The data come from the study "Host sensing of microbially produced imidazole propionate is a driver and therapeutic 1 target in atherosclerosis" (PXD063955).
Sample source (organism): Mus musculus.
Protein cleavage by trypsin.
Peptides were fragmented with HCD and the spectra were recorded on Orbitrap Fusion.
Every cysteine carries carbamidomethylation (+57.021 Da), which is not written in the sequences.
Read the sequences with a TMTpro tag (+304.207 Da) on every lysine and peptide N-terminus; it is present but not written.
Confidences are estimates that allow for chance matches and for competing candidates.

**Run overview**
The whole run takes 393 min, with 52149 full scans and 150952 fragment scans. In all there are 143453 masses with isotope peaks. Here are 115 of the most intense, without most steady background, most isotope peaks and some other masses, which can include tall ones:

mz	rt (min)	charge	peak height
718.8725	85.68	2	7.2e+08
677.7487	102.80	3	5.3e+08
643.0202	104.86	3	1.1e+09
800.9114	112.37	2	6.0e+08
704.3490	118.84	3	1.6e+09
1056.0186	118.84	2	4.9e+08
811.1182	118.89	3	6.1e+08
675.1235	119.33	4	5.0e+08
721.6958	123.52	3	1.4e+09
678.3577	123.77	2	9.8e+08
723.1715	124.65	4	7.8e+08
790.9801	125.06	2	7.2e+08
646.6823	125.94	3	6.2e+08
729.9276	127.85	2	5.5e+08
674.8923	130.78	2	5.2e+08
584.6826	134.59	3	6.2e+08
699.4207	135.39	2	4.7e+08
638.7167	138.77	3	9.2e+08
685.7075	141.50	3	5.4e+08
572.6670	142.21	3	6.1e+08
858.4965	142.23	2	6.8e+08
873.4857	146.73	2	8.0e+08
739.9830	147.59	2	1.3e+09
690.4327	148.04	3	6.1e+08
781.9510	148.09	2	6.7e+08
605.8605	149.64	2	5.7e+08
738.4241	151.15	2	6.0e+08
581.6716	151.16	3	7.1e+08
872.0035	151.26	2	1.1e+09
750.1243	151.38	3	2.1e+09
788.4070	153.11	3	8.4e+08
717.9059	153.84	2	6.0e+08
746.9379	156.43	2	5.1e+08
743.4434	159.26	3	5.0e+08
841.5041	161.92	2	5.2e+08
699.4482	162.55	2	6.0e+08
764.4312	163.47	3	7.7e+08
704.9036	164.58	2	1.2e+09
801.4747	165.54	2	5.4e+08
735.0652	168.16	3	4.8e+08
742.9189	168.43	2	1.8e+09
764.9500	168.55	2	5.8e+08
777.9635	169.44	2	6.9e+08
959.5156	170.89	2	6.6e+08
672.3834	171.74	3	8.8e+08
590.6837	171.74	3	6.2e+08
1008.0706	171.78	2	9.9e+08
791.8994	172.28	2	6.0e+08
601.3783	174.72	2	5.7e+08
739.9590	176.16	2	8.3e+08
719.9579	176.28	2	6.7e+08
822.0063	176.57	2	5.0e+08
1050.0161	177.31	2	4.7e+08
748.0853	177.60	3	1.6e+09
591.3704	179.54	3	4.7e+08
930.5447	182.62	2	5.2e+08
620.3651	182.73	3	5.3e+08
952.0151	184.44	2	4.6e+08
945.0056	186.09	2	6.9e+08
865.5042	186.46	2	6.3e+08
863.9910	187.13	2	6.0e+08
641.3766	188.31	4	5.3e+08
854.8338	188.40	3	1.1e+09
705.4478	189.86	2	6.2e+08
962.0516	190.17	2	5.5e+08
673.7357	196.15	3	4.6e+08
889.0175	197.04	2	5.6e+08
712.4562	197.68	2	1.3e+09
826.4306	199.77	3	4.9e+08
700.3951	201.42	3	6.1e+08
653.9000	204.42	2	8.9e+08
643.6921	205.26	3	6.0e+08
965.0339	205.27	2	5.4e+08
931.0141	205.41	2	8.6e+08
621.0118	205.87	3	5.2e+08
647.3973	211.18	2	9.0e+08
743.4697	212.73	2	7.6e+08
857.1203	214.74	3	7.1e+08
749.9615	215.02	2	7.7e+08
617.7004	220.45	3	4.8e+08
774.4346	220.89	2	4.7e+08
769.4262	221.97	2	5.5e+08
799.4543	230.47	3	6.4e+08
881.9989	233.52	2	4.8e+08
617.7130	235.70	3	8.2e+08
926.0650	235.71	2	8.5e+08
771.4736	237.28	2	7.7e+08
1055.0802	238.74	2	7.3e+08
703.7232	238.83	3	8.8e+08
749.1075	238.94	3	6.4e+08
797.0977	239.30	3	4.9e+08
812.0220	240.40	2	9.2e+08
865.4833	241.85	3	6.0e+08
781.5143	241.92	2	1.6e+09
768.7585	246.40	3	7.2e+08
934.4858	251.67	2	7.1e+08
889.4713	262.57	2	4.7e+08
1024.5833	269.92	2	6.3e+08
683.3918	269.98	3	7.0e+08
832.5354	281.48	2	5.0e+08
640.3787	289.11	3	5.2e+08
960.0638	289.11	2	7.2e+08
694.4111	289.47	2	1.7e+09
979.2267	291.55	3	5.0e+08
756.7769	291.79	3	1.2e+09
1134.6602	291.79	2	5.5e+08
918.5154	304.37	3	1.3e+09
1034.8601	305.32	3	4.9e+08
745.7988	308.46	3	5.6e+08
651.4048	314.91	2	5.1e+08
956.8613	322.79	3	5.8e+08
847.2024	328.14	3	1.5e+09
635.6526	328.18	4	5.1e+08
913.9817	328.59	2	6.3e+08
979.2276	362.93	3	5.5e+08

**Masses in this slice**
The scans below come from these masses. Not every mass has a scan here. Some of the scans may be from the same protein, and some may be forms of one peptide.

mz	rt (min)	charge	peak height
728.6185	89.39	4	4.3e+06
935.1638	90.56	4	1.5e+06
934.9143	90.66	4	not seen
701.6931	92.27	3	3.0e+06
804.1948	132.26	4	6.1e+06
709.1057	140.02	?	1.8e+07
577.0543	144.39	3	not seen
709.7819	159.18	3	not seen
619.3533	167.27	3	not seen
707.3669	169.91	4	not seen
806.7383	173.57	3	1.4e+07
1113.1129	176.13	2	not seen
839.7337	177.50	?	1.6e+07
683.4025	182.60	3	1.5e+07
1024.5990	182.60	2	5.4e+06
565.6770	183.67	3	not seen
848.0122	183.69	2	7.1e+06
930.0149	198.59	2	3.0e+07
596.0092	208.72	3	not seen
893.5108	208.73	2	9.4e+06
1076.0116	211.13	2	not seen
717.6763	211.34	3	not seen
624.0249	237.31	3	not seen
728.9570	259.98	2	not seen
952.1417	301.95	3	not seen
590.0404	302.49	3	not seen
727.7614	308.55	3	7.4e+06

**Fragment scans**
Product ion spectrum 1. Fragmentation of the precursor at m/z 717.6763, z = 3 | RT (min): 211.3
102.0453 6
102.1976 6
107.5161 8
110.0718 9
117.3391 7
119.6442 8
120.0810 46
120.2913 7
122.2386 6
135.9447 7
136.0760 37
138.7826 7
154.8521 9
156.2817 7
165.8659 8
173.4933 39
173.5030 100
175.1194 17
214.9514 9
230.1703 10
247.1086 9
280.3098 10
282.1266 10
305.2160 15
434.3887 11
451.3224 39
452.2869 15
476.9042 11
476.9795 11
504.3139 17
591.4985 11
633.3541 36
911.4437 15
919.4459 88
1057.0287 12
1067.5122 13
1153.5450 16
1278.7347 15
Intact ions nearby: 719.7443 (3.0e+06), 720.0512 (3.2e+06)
Assigned peaks: 120.08 (immonium F); 136.08 (immonium Y); 175.12 (y1); 305.22 (intact tag); 504.31 (b2); 633.35 (b3); 911.44 (b5); 919.45 (y7); 1153.55 (y9)
Top hit: AQEYDSSFPNWEFAR - probable
Protein: Kinesin-like protein KIF2C (Kif2c, Q922S8)

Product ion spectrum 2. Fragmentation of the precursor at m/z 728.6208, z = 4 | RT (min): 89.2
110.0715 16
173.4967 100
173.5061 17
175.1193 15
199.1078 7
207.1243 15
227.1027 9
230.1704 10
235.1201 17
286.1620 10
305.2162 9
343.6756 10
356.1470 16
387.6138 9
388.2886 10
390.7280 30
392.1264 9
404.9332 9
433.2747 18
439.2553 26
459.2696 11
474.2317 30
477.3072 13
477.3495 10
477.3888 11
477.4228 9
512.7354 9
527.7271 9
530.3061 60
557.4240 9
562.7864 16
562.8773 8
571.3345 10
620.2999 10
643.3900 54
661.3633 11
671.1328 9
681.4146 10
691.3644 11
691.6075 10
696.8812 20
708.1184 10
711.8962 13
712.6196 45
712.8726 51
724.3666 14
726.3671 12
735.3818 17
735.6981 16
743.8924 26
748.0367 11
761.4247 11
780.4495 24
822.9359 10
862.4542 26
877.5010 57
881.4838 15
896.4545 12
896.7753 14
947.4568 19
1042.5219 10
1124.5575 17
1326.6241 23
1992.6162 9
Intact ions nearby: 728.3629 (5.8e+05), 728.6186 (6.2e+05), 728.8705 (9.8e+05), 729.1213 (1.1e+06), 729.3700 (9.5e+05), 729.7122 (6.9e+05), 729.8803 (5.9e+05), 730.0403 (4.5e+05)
Assigned peaks: 110.07 (immonium H); 175.12 (y1); 305.22 (intact tag); 390.73 (y7++); 433.27 (b1); 439.26 (y8++); 459.27 (y4); 530.31 (y5); 562.79 (y10++); 571.33 (b4++); 620.30 (y11++); 643.39 (y6); 712.62 (p-CH4SO++++); 712.87 (p-CH4SO++++ iso1); 724.37 (p-NH3++++); 735.38 (b7-NH3++); 743.89 (b7++); 780.45 (y7); 877.50 (y8); 1124.56 (y10); 1326.62 (y12)
Top hit: QM(+15.99)EKDETVSDCSPHIANIGR - confident
Protein: F-actin-capping protein subunit beta (Capzb, P47757)

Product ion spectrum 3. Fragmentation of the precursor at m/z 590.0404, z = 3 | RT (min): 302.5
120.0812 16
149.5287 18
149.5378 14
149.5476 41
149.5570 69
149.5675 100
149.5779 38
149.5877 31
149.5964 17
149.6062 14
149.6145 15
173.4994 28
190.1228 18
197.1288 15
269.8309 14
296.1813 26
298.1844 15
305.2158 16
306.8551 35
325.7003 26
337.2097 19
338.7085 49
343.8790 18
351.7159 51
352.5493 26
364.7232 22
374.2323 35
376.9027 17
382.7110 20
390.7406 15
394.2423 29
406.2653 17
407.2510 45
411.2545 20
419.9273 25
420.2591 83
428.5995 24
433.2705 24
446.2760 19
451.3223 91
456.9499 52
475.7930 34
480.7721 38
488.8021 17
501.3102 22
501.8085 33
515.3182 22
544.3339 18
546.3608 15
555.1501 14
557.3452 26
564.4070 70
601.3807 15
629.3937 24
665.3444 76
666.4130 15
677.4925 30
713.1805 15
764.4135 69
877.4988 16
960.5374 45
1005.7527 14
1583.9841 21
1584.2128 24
Assigned peaks: 305.22 (intact tag); 451.32 (y1); 564.41 (y2); 665.34 (b4); 677.49 (y3); 764.41 (b5); 877.50 (b6); 960.54 (b7-H2O)
Top hit: SGSEVLTLLLK - probable
Protein: Telomere-associated protein RIF1 (Rif1, Q6PR54)

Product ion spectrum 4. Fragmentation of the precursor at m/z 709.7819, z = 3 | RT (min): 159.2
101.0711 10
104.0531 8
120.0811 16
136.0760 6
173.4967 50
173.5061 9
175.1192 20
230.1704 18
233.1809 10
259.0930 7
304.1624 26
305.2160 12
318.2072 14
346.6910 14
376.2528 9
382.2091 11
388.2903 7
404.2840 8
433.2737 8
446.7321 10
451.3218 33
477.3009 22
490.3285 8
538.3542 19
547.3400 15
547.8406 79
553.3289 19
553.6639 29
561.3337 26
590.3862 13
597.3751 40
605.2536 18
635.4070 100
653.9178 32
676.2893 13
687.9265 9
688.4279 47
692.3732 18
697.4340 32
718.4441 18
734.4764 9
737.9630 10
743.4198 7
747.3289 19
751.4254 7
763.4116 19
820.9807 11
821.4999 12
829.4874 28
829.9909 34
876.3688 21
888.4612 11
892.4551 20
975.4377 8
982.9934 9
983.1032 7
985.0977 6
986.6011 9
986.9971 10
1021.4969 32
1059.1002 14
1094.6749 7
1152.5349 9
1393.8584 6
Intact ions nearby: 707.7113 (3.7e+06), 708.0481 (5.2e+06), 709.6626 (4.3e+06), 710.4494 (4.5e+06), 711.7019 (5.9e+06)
Assigned peaks: 305.22 (intact tag); 318.21 (y3++); 451.32 (y1); 490.33 (b3++); 538.35 (y2); 547.84 (b4++); 597.38 (b5++); 635.41 (y3); 653.92 (b6++); 688.43 (b7-H2O++); 697.43 (b7++); 734.48 (y4); 737.96 (b8-H2O++); 1094.67 (b4); 1393.86 (b7)
Top hit: KEIDVISVPSK - confident
Protein: Kinesin-like protein KIF2C (Kif2c, Q922S8)

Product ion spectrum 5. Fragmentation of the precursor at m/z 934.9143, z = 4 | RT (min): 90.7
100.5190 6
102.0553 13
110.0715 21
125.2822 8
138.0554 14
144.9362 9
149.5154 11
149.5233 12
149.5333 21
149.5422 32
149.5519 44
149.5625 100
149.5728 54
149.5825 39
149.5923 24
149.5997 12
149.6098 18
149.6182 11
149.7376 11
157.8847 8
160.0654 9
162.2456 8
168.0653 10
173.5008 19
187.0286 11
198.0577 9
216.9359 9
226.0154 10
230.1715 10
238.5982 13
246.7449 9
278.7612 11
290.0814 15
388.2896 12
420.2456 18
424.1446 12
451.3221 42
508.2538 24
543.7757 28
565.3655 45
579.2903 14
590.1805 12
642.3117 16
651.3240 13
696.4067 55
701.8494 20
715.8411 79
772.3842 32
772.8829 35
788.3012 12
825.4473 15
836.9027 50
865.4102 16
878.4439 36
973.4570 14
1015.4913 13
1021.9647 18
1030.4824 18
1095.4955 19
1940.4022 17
Assigned peaks: 102.06 (immonium E); 110.07 (immonium H); 290.08 (int(CE)); 420.25 (b1); 451.32 (y1); 508.25 (b6++); 543.78 (b7++); 565.37 (y2); 579.29 (b8++); 642.31 (b10-H2O++); 651.32 (b10++); 696.41 (y3); 715.84 (b11++); 772.38 (b12++); 772.88 (b12++ iso1); 825.45 (y4); 836.90 (b13++); 865.41 (b14++); 878.44 (b5); 973.46 (b16++); 1015.49 (b6); 1021.96 (b17-NH3++); 1030.48 (b17++)
Top hit: DVETEHAASGEIEGESNESDSGSCEEMNK isolated at M+1 - likely or DVETEHAASGEIEGESN(+0.98)ESDSGSCEEMNK - unlikely
A deamidated peptide is hard to tell from a heavier isotope of the unmodified one.
Protein: Telomere-associated protein RIF1 (Rif1, Q6PR54)

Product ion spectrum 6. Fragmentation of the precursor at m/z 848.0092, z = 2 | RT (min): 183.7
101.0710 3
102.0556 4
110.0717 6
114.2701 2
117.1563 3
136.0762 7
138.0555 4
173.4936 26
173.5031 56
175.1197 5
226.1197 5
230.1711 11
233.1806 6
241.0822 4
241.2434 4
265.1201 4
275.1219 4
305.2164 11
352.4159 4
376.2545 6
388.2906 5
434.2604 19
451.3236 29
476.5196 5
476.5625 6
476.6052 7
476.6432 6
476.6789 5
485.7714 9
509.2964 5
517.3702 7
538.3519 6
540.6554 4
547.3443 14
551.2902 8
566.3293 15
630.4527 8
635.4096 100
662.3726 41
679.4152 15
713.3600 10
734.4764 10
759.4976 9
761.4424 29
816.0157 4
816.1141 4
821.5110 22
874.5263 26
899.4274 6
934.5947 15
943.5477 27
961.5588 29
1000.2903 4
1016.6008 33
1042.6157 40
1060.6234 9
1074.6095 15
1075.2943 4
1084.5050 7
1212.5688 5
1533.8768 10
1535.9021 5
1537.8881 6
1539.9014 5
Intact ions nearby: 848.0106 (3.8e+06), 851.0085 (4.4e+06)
Compared with scan 4, the neutral mass is about 432.32 Da lighter. Recurring here: that scan's y1, y2, y3 and y4. Shifted by that mass: scan 4's b7 to 961.56 (b6 here).
Assigned peaks: 102.06 (immonium E); 305.22 (intact tag); 434.26 (b1); 451.32 (y1); 538.35 (y2); 547.34 (b2); 635.41 (y3); 662.37 (b3); 734.48 (y4); 761.44 (b4); 821.51 (y5); 874.53 (b5); 934.59 (y6); 943.55 (b6-H2O); 961.56 (b6); 1042.62 (b7-H2O); 1060.62 (b7)
Top hit: EIDVISVPSK - probable
Protein: Kinesin-like protein KIF2C (Kif2c, Q922S8)

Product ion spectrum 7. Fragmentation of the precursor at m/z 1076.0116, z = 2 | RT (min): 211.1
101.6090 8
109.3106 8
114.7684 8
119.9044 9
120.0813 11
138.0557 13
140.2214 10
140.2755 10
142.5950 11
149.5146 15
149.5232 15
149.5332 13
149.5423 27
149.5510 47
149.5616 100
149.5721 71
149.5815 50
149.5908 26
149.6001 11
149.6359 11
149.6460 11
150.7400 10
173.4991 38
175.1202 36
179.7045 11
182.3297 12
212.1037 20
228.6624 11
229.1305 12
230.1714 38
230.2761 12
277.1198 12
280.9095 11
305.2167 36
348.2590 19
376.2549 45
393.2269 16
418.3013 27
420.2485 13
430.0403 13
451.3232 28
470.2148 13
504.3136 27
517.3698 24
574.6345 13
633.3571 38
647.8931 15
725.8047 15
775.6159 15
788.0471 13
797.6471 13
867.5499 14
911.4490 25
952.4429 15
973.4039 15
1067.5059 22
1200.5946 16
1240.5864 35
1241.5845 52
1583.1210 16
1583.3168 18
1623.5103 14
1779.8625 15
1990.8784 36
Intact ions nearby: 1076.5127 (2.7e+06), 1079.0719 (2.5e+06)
The same neutral mass as scan 1, at another charge and at about the same time. The peaks in common include scan 1's b2, b3, b5 and y1.
Assigned peaks: 120.08 (immonium F); 175.12 (y1); 229.13 (y2-NH3); 305.22 (intact tag); 348.26 (a1); 376.25 (b1); 393.23 (y3); 504.31 (b2); 633.36 (b3); 911.45 (b5); 1067.51 (p-NH3++); 1240.59 (y10); 1241.58 (y10 iso1)
Top hit: AQEYDSSFPNWEFAR - probable
Protein: Kinesin-like protein KIF2C (Kif2c, Q922S8)

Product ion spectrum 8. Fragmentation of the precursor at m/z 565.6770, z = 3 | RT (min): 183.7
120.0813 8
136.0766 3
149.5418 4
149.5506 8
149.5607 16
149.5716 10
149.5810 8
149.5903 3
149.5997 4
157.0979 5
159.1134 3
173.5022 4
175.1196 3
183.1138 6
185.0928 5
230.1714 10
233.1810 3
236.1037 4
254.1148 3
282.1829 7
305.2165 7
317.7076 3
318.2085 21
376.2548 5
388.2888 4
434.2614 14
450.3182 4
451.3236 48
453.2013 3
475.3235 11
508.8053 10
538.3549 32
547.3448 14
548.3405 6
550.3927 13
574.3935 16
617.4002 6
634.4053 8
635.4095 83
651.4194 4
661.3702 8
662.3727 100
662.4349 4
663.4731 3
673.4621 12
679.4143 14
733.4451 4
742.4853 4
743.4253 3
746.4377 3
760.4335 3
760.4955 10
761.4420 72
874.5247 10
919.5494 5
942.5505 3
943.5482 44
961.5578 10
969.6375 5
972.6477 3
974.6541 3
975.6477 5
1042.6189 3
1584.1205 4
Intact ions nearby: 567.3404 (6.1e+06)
Same neutral mass as scan 6, at another charge and at about the same time. Recurring here: that scan's b2, b3, b4, b5, b6, y1, y2 and y3.
Assigned peaks: 157.10 (int(PS-CO)); 185.09 (int(PS)); 305.22 (intact tag); 318.21 (y3++); 434.26 (b1); 451.32 (y1); 538.35 (y2); 547.34 (b2); 617.40 (y3-H2O); 635.41 (y3); 662.37 (b3); 733.45 (a4); 743.43 (b4-H2O); 761.44 (b4); 874.52 (b5); 943.55 (b6-H2O); 961.56 (b6); 1042.62 (b7-H2O)
Top hit: EIDVISVPSK - confident
Protein: Kinesin-like protein KIF2C (Kif2c, Q922S8)

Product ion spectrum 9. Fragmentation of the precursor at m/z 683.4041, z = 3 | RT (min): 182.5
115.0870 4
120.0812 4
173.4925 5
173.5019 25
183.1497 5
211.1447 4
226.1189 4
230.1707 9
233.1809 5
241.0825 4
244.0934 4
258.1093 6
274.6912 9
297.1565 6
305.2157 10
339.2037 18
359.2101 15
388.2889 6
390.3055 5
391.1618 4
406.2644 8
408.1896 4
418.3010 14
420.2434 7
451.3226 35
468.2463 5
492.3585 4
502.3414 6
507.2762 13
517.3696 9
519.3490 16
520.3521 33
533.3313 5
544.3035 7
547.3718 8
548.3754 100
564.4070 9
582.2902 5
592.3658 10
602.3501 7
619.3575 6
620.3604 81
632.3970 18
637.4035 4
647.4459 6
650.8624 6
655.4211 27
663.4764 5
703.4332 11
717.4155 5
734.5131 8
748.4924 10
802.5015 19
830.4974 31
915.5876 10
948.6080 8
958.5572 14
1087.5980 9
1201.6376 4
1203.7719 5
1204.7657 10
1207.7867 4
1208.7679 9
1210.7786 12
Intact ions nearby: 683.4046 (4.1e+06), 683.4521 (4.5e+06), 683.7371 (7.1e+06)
Assigned peaks: 183.15 (int(LP-CO)); 211.14 (int(LP)); 244.09 (int(EN)); 258.11 (int(QE)); 274.69 (y2++); 305.22 (intact tag); 339.20 (int(PLQ)); 420.24 (b1); 451.32 (y1); 468.25 (int(PLQE)); 507.28 (b2); 548.38 (y2); 582.29 (int(PLQEN)); 592.37 (a3); 602.35 (b3-H2O); 620.36 (b3); 647.45 (y3); 717.42 (b4); 748.49 (y4); 802.50 (a5); 830.50 (b5); 958.56 (b6); 1087.60 (b7); 1201.64 (b8)
Top hit: DSLPLQENVTVPK - confident
Protein: Kinesin-like protein KIF2C (Kif2c, Q922S8)

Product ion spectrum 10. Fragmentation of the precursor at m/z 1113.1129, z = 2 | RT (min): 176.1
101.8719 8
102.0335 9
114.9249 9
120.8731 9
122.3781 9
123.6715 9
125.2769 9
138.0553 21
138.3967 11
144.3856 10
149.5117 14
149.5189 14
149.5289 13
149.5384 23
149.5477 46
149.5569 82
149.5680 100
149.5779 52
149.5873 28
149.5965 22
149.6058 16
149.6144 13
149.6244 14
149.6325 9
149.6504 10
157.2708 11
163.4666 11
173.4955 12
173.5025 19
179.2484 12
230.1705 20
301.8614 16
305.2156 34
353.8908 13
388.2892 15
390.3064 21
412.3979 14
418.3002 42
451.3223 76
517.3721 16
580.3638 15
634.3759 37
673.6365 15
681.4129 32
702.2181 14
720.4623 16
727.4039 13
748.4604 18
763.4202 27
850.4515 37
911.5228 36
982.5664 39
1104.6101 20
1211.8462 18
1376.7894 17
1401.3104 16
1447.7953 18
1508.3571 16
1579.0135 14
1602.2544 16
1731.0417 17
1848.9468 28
Assigned peaks: 305.22 (intact tag); 390.31 (a1); 418.30 (b1); 451.32 (y1); 580.36 (y2); 634.38 (b3); 681.41 (y3); 763.42 (b4); 850.45 (b5); 1104.61 (p-NH3++)
Top hit: LTDESPIQENLTEK - confident
Protein: Telomere-associated protein RIF1 (Rif1, Q6PR54)

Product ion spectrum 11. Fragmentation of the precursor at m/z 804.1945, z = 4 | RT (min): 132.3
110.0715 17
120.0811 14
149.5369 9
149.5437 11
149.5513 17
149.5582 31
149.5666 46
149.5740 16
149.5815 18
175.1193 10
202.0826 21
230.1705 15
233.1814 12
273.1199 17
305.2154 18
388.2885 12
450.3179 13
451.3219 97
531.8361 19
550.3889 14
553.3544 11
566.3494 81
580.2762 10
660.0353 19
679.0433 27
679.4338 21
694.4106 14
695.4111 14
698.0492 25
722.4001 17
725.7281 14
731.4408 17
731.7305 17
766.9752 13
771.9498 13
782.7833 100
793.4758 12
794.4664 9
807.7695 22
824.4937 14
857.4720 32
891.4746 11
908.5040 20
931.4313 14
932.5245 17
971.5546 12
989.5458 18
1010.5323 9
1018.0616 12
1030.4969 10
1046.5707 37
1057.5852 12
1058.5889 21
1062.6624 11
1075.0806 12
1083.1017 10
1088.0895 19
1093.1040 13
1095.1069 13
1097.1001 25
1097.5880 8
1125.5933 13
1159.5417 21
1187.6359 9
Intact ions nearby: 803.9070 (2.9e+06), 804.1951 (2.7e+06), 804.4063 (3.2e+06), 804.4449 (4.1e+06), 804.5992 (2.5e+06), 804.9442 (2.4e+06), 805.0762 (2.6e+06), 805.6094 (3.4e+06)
Assigned peaks: 273.12 (int(GGGT)); 305.22 (intact tag); 451.32 (y1); 553.35 (b4++); 566.35 (y2); 660.04 (b13+++); 679.04 (b14+++); 679.43 (y3); 698.05 (b15+++); 731.44 (b7++); 731.73 (b16+++); 793.48 (y4); 807.77 (b18+++); 824.49 (b9++); 891.47 (y5-NH3); 908.50 (y5); 932.52 (b11++); 989.55 (b13++); 1018.06 (b14++); 1046.57 (b15++); 1088.09 (b16-H2O++); 1097.10 (b16++)
Top hit: RKPDLENVSSEGGGGTLDNLDK - confident
Protein: Telomere-associated protein RIF1 (Rif1, Q6PR54)

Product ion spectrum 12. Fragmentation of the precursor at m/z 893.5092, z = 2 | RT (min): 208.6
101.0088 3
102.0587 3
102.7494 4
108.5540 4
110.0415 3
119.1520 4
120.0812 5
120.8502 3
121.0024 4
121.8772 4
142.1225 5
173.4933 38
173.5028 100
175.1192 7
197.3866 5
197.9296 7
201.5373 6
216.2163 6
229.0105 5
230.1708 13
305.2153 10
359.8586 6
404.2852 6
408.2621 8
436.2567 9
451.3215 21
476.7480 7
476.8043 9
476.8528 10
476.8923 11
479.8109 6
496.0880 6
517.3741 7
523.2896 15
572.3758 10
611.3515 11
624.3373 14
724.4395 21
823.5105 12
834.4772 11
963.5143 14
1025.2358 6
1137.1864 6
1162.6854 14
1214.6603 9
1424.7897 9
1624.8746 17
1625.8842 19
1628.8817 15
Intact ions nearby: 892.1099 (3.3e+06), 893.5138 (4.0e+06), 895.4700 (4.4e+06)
Assigned peaks: 305.22 (intact tag); 408.26 (a1); 436.26 (b1); 451.32 (y1); 523.29 (b2); 611.35 (y2); 624.34 (b3); 724.44 (y3); 823.51 (y4); 834.48 (b5); 963.51 (b6); 1162.69 (y7)
Top hit: MSTPIEVLCK - confident
Protein: Casein kinase I isoform delta (Csnk1d, Q9DC28) (or a close relative)

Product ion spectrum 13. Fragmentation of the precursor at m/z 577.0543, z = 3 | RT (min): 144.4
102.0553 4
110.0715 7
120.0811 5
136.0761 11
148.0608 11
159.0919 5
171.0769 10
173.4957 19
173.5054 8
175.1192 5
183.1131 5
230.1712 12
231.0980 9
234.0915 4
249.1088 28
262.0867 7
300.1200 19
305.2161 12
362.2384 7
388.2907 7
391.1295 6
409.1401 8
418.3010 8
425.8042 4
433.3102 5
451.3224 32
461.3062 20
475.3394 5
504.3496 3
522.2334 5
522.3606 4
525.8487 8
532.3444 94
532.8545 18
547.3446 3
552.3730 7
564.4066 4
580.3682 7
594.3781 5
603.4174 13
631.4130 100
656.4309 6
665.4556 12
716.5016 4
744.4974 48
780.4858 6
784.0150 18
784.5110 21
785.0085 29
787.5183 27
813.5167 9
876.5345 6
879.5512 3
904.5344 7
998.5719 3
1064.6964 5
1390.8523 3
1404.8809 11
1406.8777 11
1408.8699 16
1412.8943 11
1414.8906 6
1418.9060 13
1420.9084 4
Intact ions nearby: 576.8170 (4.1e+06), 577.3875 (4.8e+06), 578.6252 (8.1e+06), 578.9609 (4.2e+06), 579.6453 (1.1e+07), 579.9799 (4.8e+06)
Assigned peaks: 305.22 (intact tag); 418.30 (b1); 425.80 (b2++); 433.31 (y1-H2O); 451.32 (y1); 475.34 (b3++); 532.85 (b4++); 552.37 (y2); 631.41 (b6-NH3++); 656.43 (y6++); 665.46 (y3); 780.49 (y4); 879.55 (y5); 1064.70 (b4)
Top hit: LKVDLTK - confident
Protein: Kinesin-like protein KIF2C (Kif2c, Q922S8)

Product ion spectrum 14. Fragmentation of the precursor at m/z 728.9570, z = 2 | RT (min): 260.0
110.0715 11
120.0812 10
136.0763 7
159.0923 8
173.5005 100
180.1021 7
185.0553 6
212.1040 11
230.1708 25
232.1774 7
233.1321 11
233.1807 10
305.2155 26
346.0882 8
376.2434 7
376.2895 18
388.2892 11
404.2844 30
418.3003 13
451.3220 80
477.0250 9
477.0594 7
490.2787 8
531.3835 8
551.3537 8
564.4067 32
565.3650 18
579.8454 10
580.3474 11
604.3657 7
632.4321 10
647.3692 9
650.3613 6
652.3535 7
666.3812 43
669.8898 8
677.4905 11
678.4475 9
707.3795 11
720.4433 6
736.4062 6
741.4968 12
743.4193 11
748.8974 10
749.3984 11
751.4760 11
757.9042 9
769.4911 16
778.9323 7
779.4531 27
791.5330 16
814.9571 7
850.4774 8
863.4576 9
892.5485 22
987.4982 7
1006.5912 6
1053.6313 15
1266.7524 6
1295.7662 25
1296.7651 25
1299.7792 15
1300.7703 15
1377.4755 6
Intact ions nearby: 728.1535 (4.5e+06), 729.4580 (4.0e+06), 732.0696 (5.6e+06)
Assigned peaks: 120.08 (immonium F); 305.22 (intact tag); 376.29 (a1); 404.28 (b1); 451.32 (y1); 551.35 (b2); 565.37 (y2); 666.38 (b3); 678.45 (y3); 720.44 (p-NH3++); 791.53 (y4); 892.55 (b5); 1006.59 (b6); 1053.63 (y6)
Top hit: VFDLLNK - confident
Protein: Kinesin-like protein KIF2C (Kif2c, Q922S8)

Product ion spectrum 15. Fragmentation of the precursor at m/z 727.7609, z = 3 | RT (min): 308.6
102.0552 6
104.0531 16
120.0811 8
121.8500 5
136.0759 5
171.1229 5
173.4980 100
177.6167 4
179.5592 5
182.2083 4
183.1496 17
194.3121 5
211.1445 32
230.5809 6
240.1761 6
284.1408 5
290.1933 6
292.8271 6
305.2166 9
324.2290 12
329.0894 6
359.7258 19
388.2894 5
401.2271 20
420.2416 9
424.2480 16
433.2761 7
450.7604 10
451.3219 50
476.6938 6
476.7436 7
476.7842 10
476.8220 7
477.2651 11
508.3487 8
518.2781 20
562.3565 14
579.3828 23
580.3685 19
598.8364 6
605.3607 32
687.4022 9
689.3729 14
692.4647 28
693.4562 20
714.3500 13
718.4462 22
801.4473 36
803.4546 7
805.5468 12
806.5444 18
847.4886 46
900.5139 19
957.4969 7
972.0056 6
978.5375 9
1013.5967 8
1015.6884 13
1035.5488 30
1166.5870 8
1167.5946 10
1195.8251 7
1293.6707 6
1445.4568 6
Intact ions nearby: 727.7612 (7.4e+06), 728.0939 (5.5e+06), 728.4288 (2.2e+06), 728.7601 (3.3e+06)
Assigned peaks: 102.06 (immonium E); 104.05 (immonium M); 290.19 (y2++); 305.22 (intact tag); 324.23 (int(PLL)); 433.28 (b2); 451.32 (y1); 508.35 (y6++); 562.36 (y2-NH3); 579.38 (y2); 605.36 (b4); 692.46 (y3); 718.45 (b5); 805.55 (y4); 847.49 (b6); 978.54 (b7); 1015.69 (y6); 1035.55 (b8); 1166.59 (b9); 1167.59 (b9 iso1)
Top hit: GATALEMGMPLLLQK - confident
Protein: Telomere-associated protein RIF1 (Rif1, Q6PR54)
Likely interfering peptide: GDPLGGVISNYLLEK (3+), giving 477.27 (b2); 580.37 (y2); 687.40 (b4); 801.45 (b6); 900.51 (b7); 1013.60 (b8)

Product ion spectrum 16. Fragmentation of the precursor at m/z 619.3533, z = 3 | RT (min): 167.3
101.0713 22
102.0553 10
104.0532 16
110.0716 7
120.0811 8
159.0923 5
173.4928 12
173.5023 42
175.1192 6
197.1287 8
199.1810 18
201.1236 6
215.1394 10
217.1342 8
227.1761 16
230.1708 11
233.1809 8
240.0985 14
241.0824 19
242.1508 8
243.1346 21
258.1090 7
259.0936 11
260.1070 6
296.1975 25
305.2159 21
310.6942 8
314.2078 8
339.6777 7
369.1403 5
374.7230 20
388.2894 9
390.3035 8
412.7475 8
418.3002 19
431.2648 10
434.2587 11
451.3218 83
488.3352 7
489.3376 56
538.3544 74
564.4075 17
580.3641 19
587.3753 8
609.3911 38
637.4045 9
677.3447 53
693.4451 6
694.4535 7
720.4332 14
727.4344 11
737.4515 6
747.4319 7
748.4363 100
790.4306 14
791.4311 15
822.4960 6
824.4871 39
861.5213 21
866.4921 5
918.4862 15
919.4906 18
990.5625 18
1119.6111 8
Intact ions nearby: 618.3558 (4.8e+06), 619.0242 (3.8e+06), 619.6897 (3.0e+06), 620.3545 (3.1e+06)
Assigned peaks: 101.07 (immonium Q); 102.06 (immonium E); 104.05 (immonium M); 215.14 (int(LE-CO)); 240.10 (int(EQ-H2O)); 241.08 (int(EE-H2O)); 242.15 (int(QL)); 243.13 (int(LE)); 258.11 (int(EQ)); 259.09 (int(EE)); 260.11 (int(MQ)); 296.20 (y3-H2O++); 305.22 (intact tag); 390.30 (a1); 418.30 (b1); 451.32 (y1); 489.34 (b2); 538.35 (y2); 609.39 (y3); 737.45 (y4); 748.44 (b4); 861.52 (b5); 866.49 (y5); 990.56 (b6); 1119.61 (b7)
Top hit: LAMQLEEQASK - confident
Protein: Kinesin-like protein KIF2C (Kif2c, Q922S8)

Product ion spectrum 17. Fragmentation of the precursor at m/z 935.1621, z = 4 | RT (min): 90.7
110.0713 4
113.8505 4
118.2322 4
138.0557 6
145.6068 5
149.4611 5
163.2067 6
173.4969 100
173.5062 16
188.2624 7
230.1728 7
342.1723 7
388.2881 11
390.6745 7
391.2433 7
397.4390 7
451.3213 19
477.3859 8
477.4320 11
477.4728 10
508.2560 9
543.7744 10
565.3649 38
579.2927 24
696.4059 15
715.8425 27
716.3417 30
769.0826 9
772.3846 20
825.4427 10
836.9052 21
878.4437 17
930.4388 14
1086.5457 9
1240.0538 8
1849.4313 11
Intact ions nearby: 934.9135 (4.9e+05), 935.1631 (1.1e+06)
Assigned peaks: 110.07 (immonium H); 451.32 (y1); 508.26 (b6++); 543.77 (b7++); 565.36 (y2); 579.29 (b8++); 696.41 (y3); 715.84 (b11++); 716.34 (b11++ iso1); 772.38 (b12++); 825.44 (y4); 836.91 (b13++); 878.44 (b5); 1086.55 (b7)
Top hit: DVETEHAASGEIEGESN(+0.98)ESDSGSCEEMNK isolated at M+1 - likely or DVETEHAASGEIEGESNESDSGSCEEMNK isolated at M+2 - unlikely
A deamidated peptide is hard to tell from a heavier isotope of the unmodified one.
Protein: Telomere-associated protein RIF1 (Rif1, Q6PR54)

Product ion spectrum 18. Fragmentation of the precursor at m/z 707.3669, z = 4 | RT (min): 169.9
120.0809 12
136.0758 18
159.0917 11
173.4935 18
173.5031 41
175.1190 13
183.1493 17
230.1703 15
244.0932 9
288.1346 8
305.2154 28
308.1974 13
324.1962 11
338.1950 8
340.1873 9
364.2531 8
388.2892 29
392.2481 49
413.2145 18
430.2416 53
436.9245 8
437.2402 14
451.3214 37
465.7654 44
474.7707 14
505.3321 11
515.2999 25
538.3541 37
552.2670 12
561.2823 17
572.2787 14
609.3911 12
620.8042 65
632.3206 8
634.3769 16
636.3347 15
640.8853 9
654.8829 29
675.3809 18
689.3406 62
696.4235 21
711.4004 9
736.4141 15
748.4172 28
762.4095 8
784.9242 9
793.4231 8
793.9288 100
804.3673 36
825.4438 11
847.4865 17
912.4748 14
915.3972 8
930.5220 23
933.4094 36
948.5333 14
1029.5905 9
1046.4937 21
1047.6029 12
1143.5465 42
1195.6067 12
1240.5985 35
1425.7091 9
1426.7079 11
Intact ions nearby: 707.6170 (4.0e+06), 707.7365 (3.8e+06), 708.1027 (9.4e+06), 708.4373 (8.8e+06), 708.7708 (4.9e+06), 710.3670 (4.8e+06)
Assigned peaks: 136.08 (immonium Y); 159.09 (immonium W); 175.12 (y1); 244.09 (int(DGA)); 305.22 (intact tag); 308.20 (int(PPL)); 340.19 (int(PLE)); 364.25 (a1); 392.25 (b1); 413.21 (y4-NH3); 430.24 (y4); 437.24 (int(PPLE)); 552.27 (int(PPLED)); 561.28 (y5); 572.28 (y11++); 620.80 (y12++); 632.32 (y6); 654.88 (b6++); 675.38 (b3); 689.34 (y7); 711.40 (int(KYD)); 736.41 (b7++); 762.41 (b4); 784.92 (b8-H2O++); 793.93 (b8++); 804.37 (y8); 825.44 (int(NKYD)); 915.40 (y9-H2O); 933.41 (y9); 1046.49 (y10); 1143.55 (y11); 1240.60 (y12)
Top hit: SPWSNKYDPPLEDGAMPSAR - confident
Protein: F-actin-capping protein subunit beta (Capzb, P47757)

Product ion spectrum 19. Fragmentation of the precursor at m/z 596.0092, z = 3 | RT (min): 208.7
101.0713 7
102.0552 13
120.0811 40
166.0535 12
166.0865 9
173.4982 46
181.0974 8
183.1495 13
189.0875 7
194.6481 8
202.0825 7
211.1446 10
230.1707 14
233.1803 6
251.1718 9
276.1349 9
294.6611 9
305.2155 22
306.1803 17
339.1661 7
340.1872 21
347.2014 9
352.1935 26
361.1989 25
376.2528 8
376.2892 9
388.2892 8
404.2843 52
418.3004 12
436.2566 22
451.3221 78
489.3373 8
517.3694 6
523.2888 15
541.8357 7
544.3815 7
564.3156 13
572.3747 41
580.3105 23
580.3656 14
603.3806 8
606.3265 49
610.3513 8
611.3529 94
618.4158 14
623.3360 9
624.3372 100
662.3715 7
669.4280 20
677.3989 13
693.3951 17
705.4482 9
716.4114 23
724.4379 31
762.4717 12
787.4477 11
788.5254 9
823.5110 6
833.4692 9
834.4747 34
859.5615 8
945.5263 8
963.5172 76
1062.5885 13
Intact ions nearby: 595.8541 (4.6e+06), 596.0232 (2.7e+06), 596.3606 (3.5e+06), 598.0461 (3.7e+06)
Same neutral mass as scan 12, in a different charge state and at about the same time. Recurring here: scan 12's b2, b3, b5, b6, y1, y2, y3 and y4.
Assigned peaks: 102.06 (immonium E); 183.15 (int(PI-CO)); 189.09 (int(ST)); 211.14 (int(PI)); 305.22 (intact tag); 306.18 (y2++); 340.19 (int(PIE)); 436.26 (b1); 451.32 (y1); 523.29 (b2); 606.33 (b3-H2O); 611.35 (y2); 624.34 (b3); 724.44 (y3); 823.51 (y4); 834.47 (b5); 963.52 (b6); 1062.59 (b7)
Top hit: MSTPIEVLCK - confident
Protein: Casein kinase I isoform delta (Csnk1d, Q9DC28) (or a close relative)

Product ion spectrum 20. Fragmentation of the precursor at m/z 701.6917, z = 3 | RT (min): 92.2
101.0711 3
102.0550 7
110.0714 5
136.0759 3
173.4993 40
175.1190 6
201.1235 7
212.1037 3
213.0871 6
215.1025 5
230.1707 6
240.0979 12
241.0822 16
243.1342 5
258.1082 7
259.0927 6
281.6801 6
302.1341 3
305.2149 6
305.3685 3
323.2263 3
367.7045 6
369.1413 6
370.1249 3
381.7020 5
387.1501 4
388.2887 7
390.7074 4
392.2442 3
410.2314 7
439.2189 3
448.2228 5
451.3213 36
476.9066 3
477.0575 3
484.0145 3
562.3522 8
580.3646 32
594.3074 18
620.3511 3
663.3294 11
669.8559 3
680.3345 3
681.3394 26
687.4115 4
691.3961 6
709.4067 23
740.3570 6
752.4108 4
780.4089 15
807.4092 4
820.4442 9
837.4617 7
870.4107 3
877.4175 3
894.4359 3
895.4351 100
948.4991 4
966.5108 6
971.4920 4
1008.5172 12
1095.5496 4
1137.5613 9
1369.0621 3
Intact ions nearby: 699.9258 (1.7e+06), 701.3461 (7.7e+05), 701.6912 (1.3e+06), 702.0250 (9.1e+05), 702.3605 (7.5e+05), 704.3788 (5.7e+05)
Assigned peaks: 101.07 (immonium Q); 102.06 (immonium E); 215.10 (int(VD)); 240.10 (int(EQ-H2O)); 241.08 (int(EE-H2O)); 243.13 (int(IE)); 258.11 (int(EQ)); 259.09 (int(EE)); 281.68 (y2-H2O++); 302.13 (int(DSV)); 305.21 (intact tag); 369.14 (int(EEQ-H2O)); 387.15 (int(EEQ)); 392.24 (b1); 410.23 (y4-H2O++); 451.32 (y1); 562.35 (y2-H2O); 580.36 (y2); 594.31 (b3); 663.33 (b4-H2O); 681.34 (b4); 691.40 (y3-H2O); 709.41 (y3); 752.41 (a5); 780.41 (b5); 820.44 (y4-NH3); 837.46 (y4); 877.42 (b6-H2O); 895.44 (b6); 948.50 (y5-H2O); 966.51 (y5); 1008.52 (b7); 1095.55 (y6); 1137.56 (b8)
Top hit: SSDSVDIEEQEEK - confident
Protein: Telomere-associated protein RIF1 (Rif1, Q6PR54)

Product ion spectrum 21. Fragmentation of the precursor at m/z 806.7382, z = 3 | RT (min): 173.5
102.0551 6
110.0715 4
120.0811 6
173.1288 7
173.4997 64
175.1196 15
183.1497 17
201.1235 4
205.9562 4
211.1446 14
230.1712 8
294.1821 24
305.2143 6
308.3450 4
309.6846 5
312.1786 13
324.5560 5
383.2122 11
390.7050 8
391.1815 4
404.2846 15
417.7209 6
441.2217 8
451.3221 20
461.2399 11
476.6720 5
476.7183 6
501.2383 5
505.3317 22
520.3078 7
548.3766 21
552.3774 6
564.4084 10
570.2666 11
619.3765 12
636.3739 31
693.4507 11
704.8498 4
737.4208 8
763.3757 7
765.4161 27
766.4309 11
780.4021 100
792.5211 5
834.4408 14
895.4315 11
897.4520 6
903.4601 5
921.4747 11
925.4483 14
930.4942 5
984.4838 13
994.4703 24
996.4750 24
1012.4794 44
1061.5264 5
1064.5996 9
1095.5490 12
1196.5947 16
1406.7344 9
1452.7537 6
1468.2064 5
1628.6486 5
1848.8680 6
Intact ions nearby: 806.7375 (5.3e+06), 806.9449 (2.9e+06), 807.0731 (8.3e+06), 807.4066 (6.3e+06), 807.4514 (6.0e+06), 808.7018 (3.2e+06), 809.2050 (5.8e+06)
Assigned peaks: 102.06 (immonium E); 110.07 (immonium H); 173.13 (int(TV-CO)); 175.12 (y1); 183.15 (int(PL-CO)); 201.12 (int(TV)); 211.14 (int(PL)); 305.21 (intact tag); 312.18 (y2); 390.71 (y6++); 404.28 (b1); 441.22 (y3); 505.33 (b2); 570.27 (y4); 636.37 (b3); 737.42 (a4); 763.38 (y6-NH3); 765.42 (b4); 780.40 (y6); 895.43 (y7); 897.45 (a5); 925.45 (b5); 984.48 (a6); 994.47 (b6-H2O); 996.48 (y8); 1012.48 (b6); 1095.55 (y9); 1196.59 (y10); 1406.73 (y12)
Top hit: VTMECSPLTVTDPIEEHR - confident
Protein: Kinesin-like protein KIF2C (Kif2c, Q922S8)

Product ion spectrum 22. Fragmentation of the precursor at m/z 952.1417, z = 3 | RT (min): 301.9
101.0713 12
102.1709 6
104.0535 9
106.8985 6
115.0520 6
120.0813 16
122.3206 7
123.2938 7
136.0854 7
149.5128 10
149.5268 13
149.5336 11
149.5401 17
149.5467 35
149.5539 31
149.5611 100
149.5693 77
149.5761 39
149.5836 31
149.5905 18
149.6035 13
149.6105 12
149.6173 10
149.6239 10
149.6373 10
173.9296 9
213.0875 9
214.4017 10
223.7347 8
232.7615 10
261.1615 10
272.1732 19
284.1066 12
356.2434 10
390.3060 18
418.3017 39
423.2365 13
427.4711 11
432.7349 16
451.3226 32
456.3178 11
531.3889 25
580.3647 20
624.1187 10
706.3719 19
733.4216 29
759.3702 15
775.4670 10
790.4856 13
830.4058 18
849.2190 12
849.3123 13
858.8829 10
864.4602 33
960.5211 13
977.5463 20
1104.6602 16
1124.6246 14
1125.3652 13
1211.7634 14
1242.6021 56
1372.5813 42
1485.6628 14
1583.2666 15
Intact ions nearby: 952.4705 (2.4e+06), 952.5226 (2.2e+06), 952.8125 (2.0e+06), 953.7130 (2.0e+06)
Assigned peaks: 101.07 (immonium Q); 104.05 (immonium M); 120.08 (immonium F); 272.17 (y2); 733.42 (b5); 759.37 (y7); 830.41 (y8); 864.46 (b6); 960.52 (b7-NH3); 977.55 (b7); 1124.62 (b8); 1242.60 (y12)
Top hit: GGLSNMLFQCSLPDSIASVGDEPR - probable
Protein: Choline kinase alpha (Chka, O54804)

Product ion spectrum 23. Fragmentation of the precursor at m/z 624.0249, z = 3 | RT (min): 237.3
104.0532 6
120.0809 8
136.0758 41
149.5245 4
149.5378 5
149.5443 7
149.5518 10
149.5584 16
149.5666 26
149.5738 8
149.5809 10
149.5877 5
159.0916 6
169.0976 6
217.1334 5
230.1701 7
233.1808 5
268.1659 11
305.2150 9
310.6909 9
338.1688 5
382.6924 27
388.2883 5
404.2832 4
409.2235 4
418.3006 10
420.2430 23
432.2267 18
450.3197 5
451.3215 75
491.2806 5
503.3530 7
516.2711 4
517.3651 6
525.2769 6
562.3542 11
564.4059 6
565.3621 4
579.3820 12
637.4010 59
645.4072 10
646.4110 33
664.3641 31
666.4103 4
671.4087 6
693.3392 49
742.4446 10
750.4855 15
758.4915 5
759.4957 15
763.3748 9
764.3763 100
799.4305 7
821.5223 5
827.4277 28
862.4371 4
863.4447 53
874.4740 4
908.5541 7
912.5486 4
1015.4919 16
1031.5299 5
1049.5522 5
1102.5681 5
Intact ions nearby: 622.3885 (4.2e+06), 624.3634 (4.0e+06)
Assigned peaks: 159.09 (immonium W); 305.22 (intact tag); 310.69 (y2-NH3++); 420.24 (b1); 451.32 (y1); 491.28 (b2); 637.40 (y2); 693.34 (b4); 750.49 (y3); 764.38 (b5); 821.52 (y4); 863.44 (b6); 908.55 (y5); 1031.53 (b8-H2O); 1049.55 (b8); 1102.57 (b9-H2O)
Top hit: DASDAVVSAIWK - confident
Protein: Telomere-associated protein RIF1 (Rif1, Q6PR54)
Likely interfering peptide: DPFYMGLYQK (3+), giving 579.38 (y2); 664.36 (b3); 742.44 (y3); 827.43 (b4); 912.55 (y5); 1015.49 (b6)

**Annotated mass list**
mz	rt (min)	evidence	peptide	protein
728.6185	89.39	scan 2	QM(+15.99)EKDETVSDCSPHIANIGR	Capzb
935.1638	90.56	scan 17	DVETEHAASGEIEGESN(+0.98)ESDSGSCEEMNK isolated at M+1 (uncertain)	Rif1
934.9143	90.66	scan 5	DVETEHAASGEIEGESNESDSGSCEEMNK isolated at M+1 (uncertain)	Rif1
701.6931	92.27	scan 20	SSDSVDIEEQEEK	Rif1
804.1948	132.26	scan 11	RKPDLENVSSEGGGGTLDNLDK	Rif1
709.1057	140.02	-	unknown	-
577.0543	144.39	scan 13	LKVDLTK	Kif2c
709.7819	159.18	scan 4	KEIDVISVPSK	Kif2c
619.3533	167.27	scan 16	LAMQLEEQASK	Kif2c
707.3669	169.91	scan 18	SPWSNKYDPPLEDGAMPSAR	Capzb
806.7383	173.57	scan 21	VTMECSPLTVTDPIEEHR	Kif2c
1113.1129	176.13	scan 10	LTDESPIQENLTEK	Rif1
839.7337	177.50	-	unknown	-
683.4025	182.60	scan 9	DSLPLQENVTVPK	Kif2c
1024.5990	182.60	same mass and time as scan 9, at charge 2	DSLPLQENVTVPK	Kif2c
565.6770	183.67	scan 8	EIDVISVPSK	Kif2c
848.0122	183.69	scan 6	EIDVISVPSK	Kif2c
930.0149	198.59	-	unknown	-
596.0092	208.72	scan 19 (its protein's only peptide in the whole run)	MSTPIEVLCK	Csnk1d (or a close relative) (rests on one peptide)
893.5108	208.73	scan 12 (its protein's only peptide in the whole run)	MSTPIEVLCK	Csnk1d (or a close relative) (rests on one peptide)
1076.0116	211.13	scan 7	AQEYDSSFPNWEFAR	Kif2c
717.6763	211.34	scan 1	AQEYDSSFPNWEFAR	Kif2c
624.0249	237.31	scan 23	DASDAVVSAIWK	Rif1
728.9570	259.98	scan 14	VFDLLNK	Kif2c
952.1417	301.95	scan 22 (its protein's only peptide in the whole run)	GGLSNMLFQCSLPDSIASVGDEPR	Chka (rests on one peptide)
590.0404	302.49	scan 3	SGSEVLTLLLK	Rif1
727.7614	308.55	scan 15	GATALEMGMPLLLQK	Rif1

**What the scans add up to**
- Scans 1, 4, 6, 7, 8, 9, 13, 14, 16 and 21: 8 peptides of Kinesin-like protein KIF2C (Kif2c, Q922S8). These scans cover residues 75-87, 216-230, 237-254, 272-282, 292-298, 405-411 and 702-712 of its 721 residues.
- Scans 2 and 18: 2 peptides of F-actin-capping protein subunit beta (Capzb, P47757). These scans cover residues 73-92 and 196-215 of its 277 residues.
- Scans 3, 5, 10, 11, 15, 17, 20 and 23: 7 peptides of Telomere-associated protein RIF1 (Rif1, Q6PR54). These scans cover residues 203-217, 488-499, 518-528, 1453-1466, 1489-1510, 1562-1574 and 1945-1973 of its 2419 residues.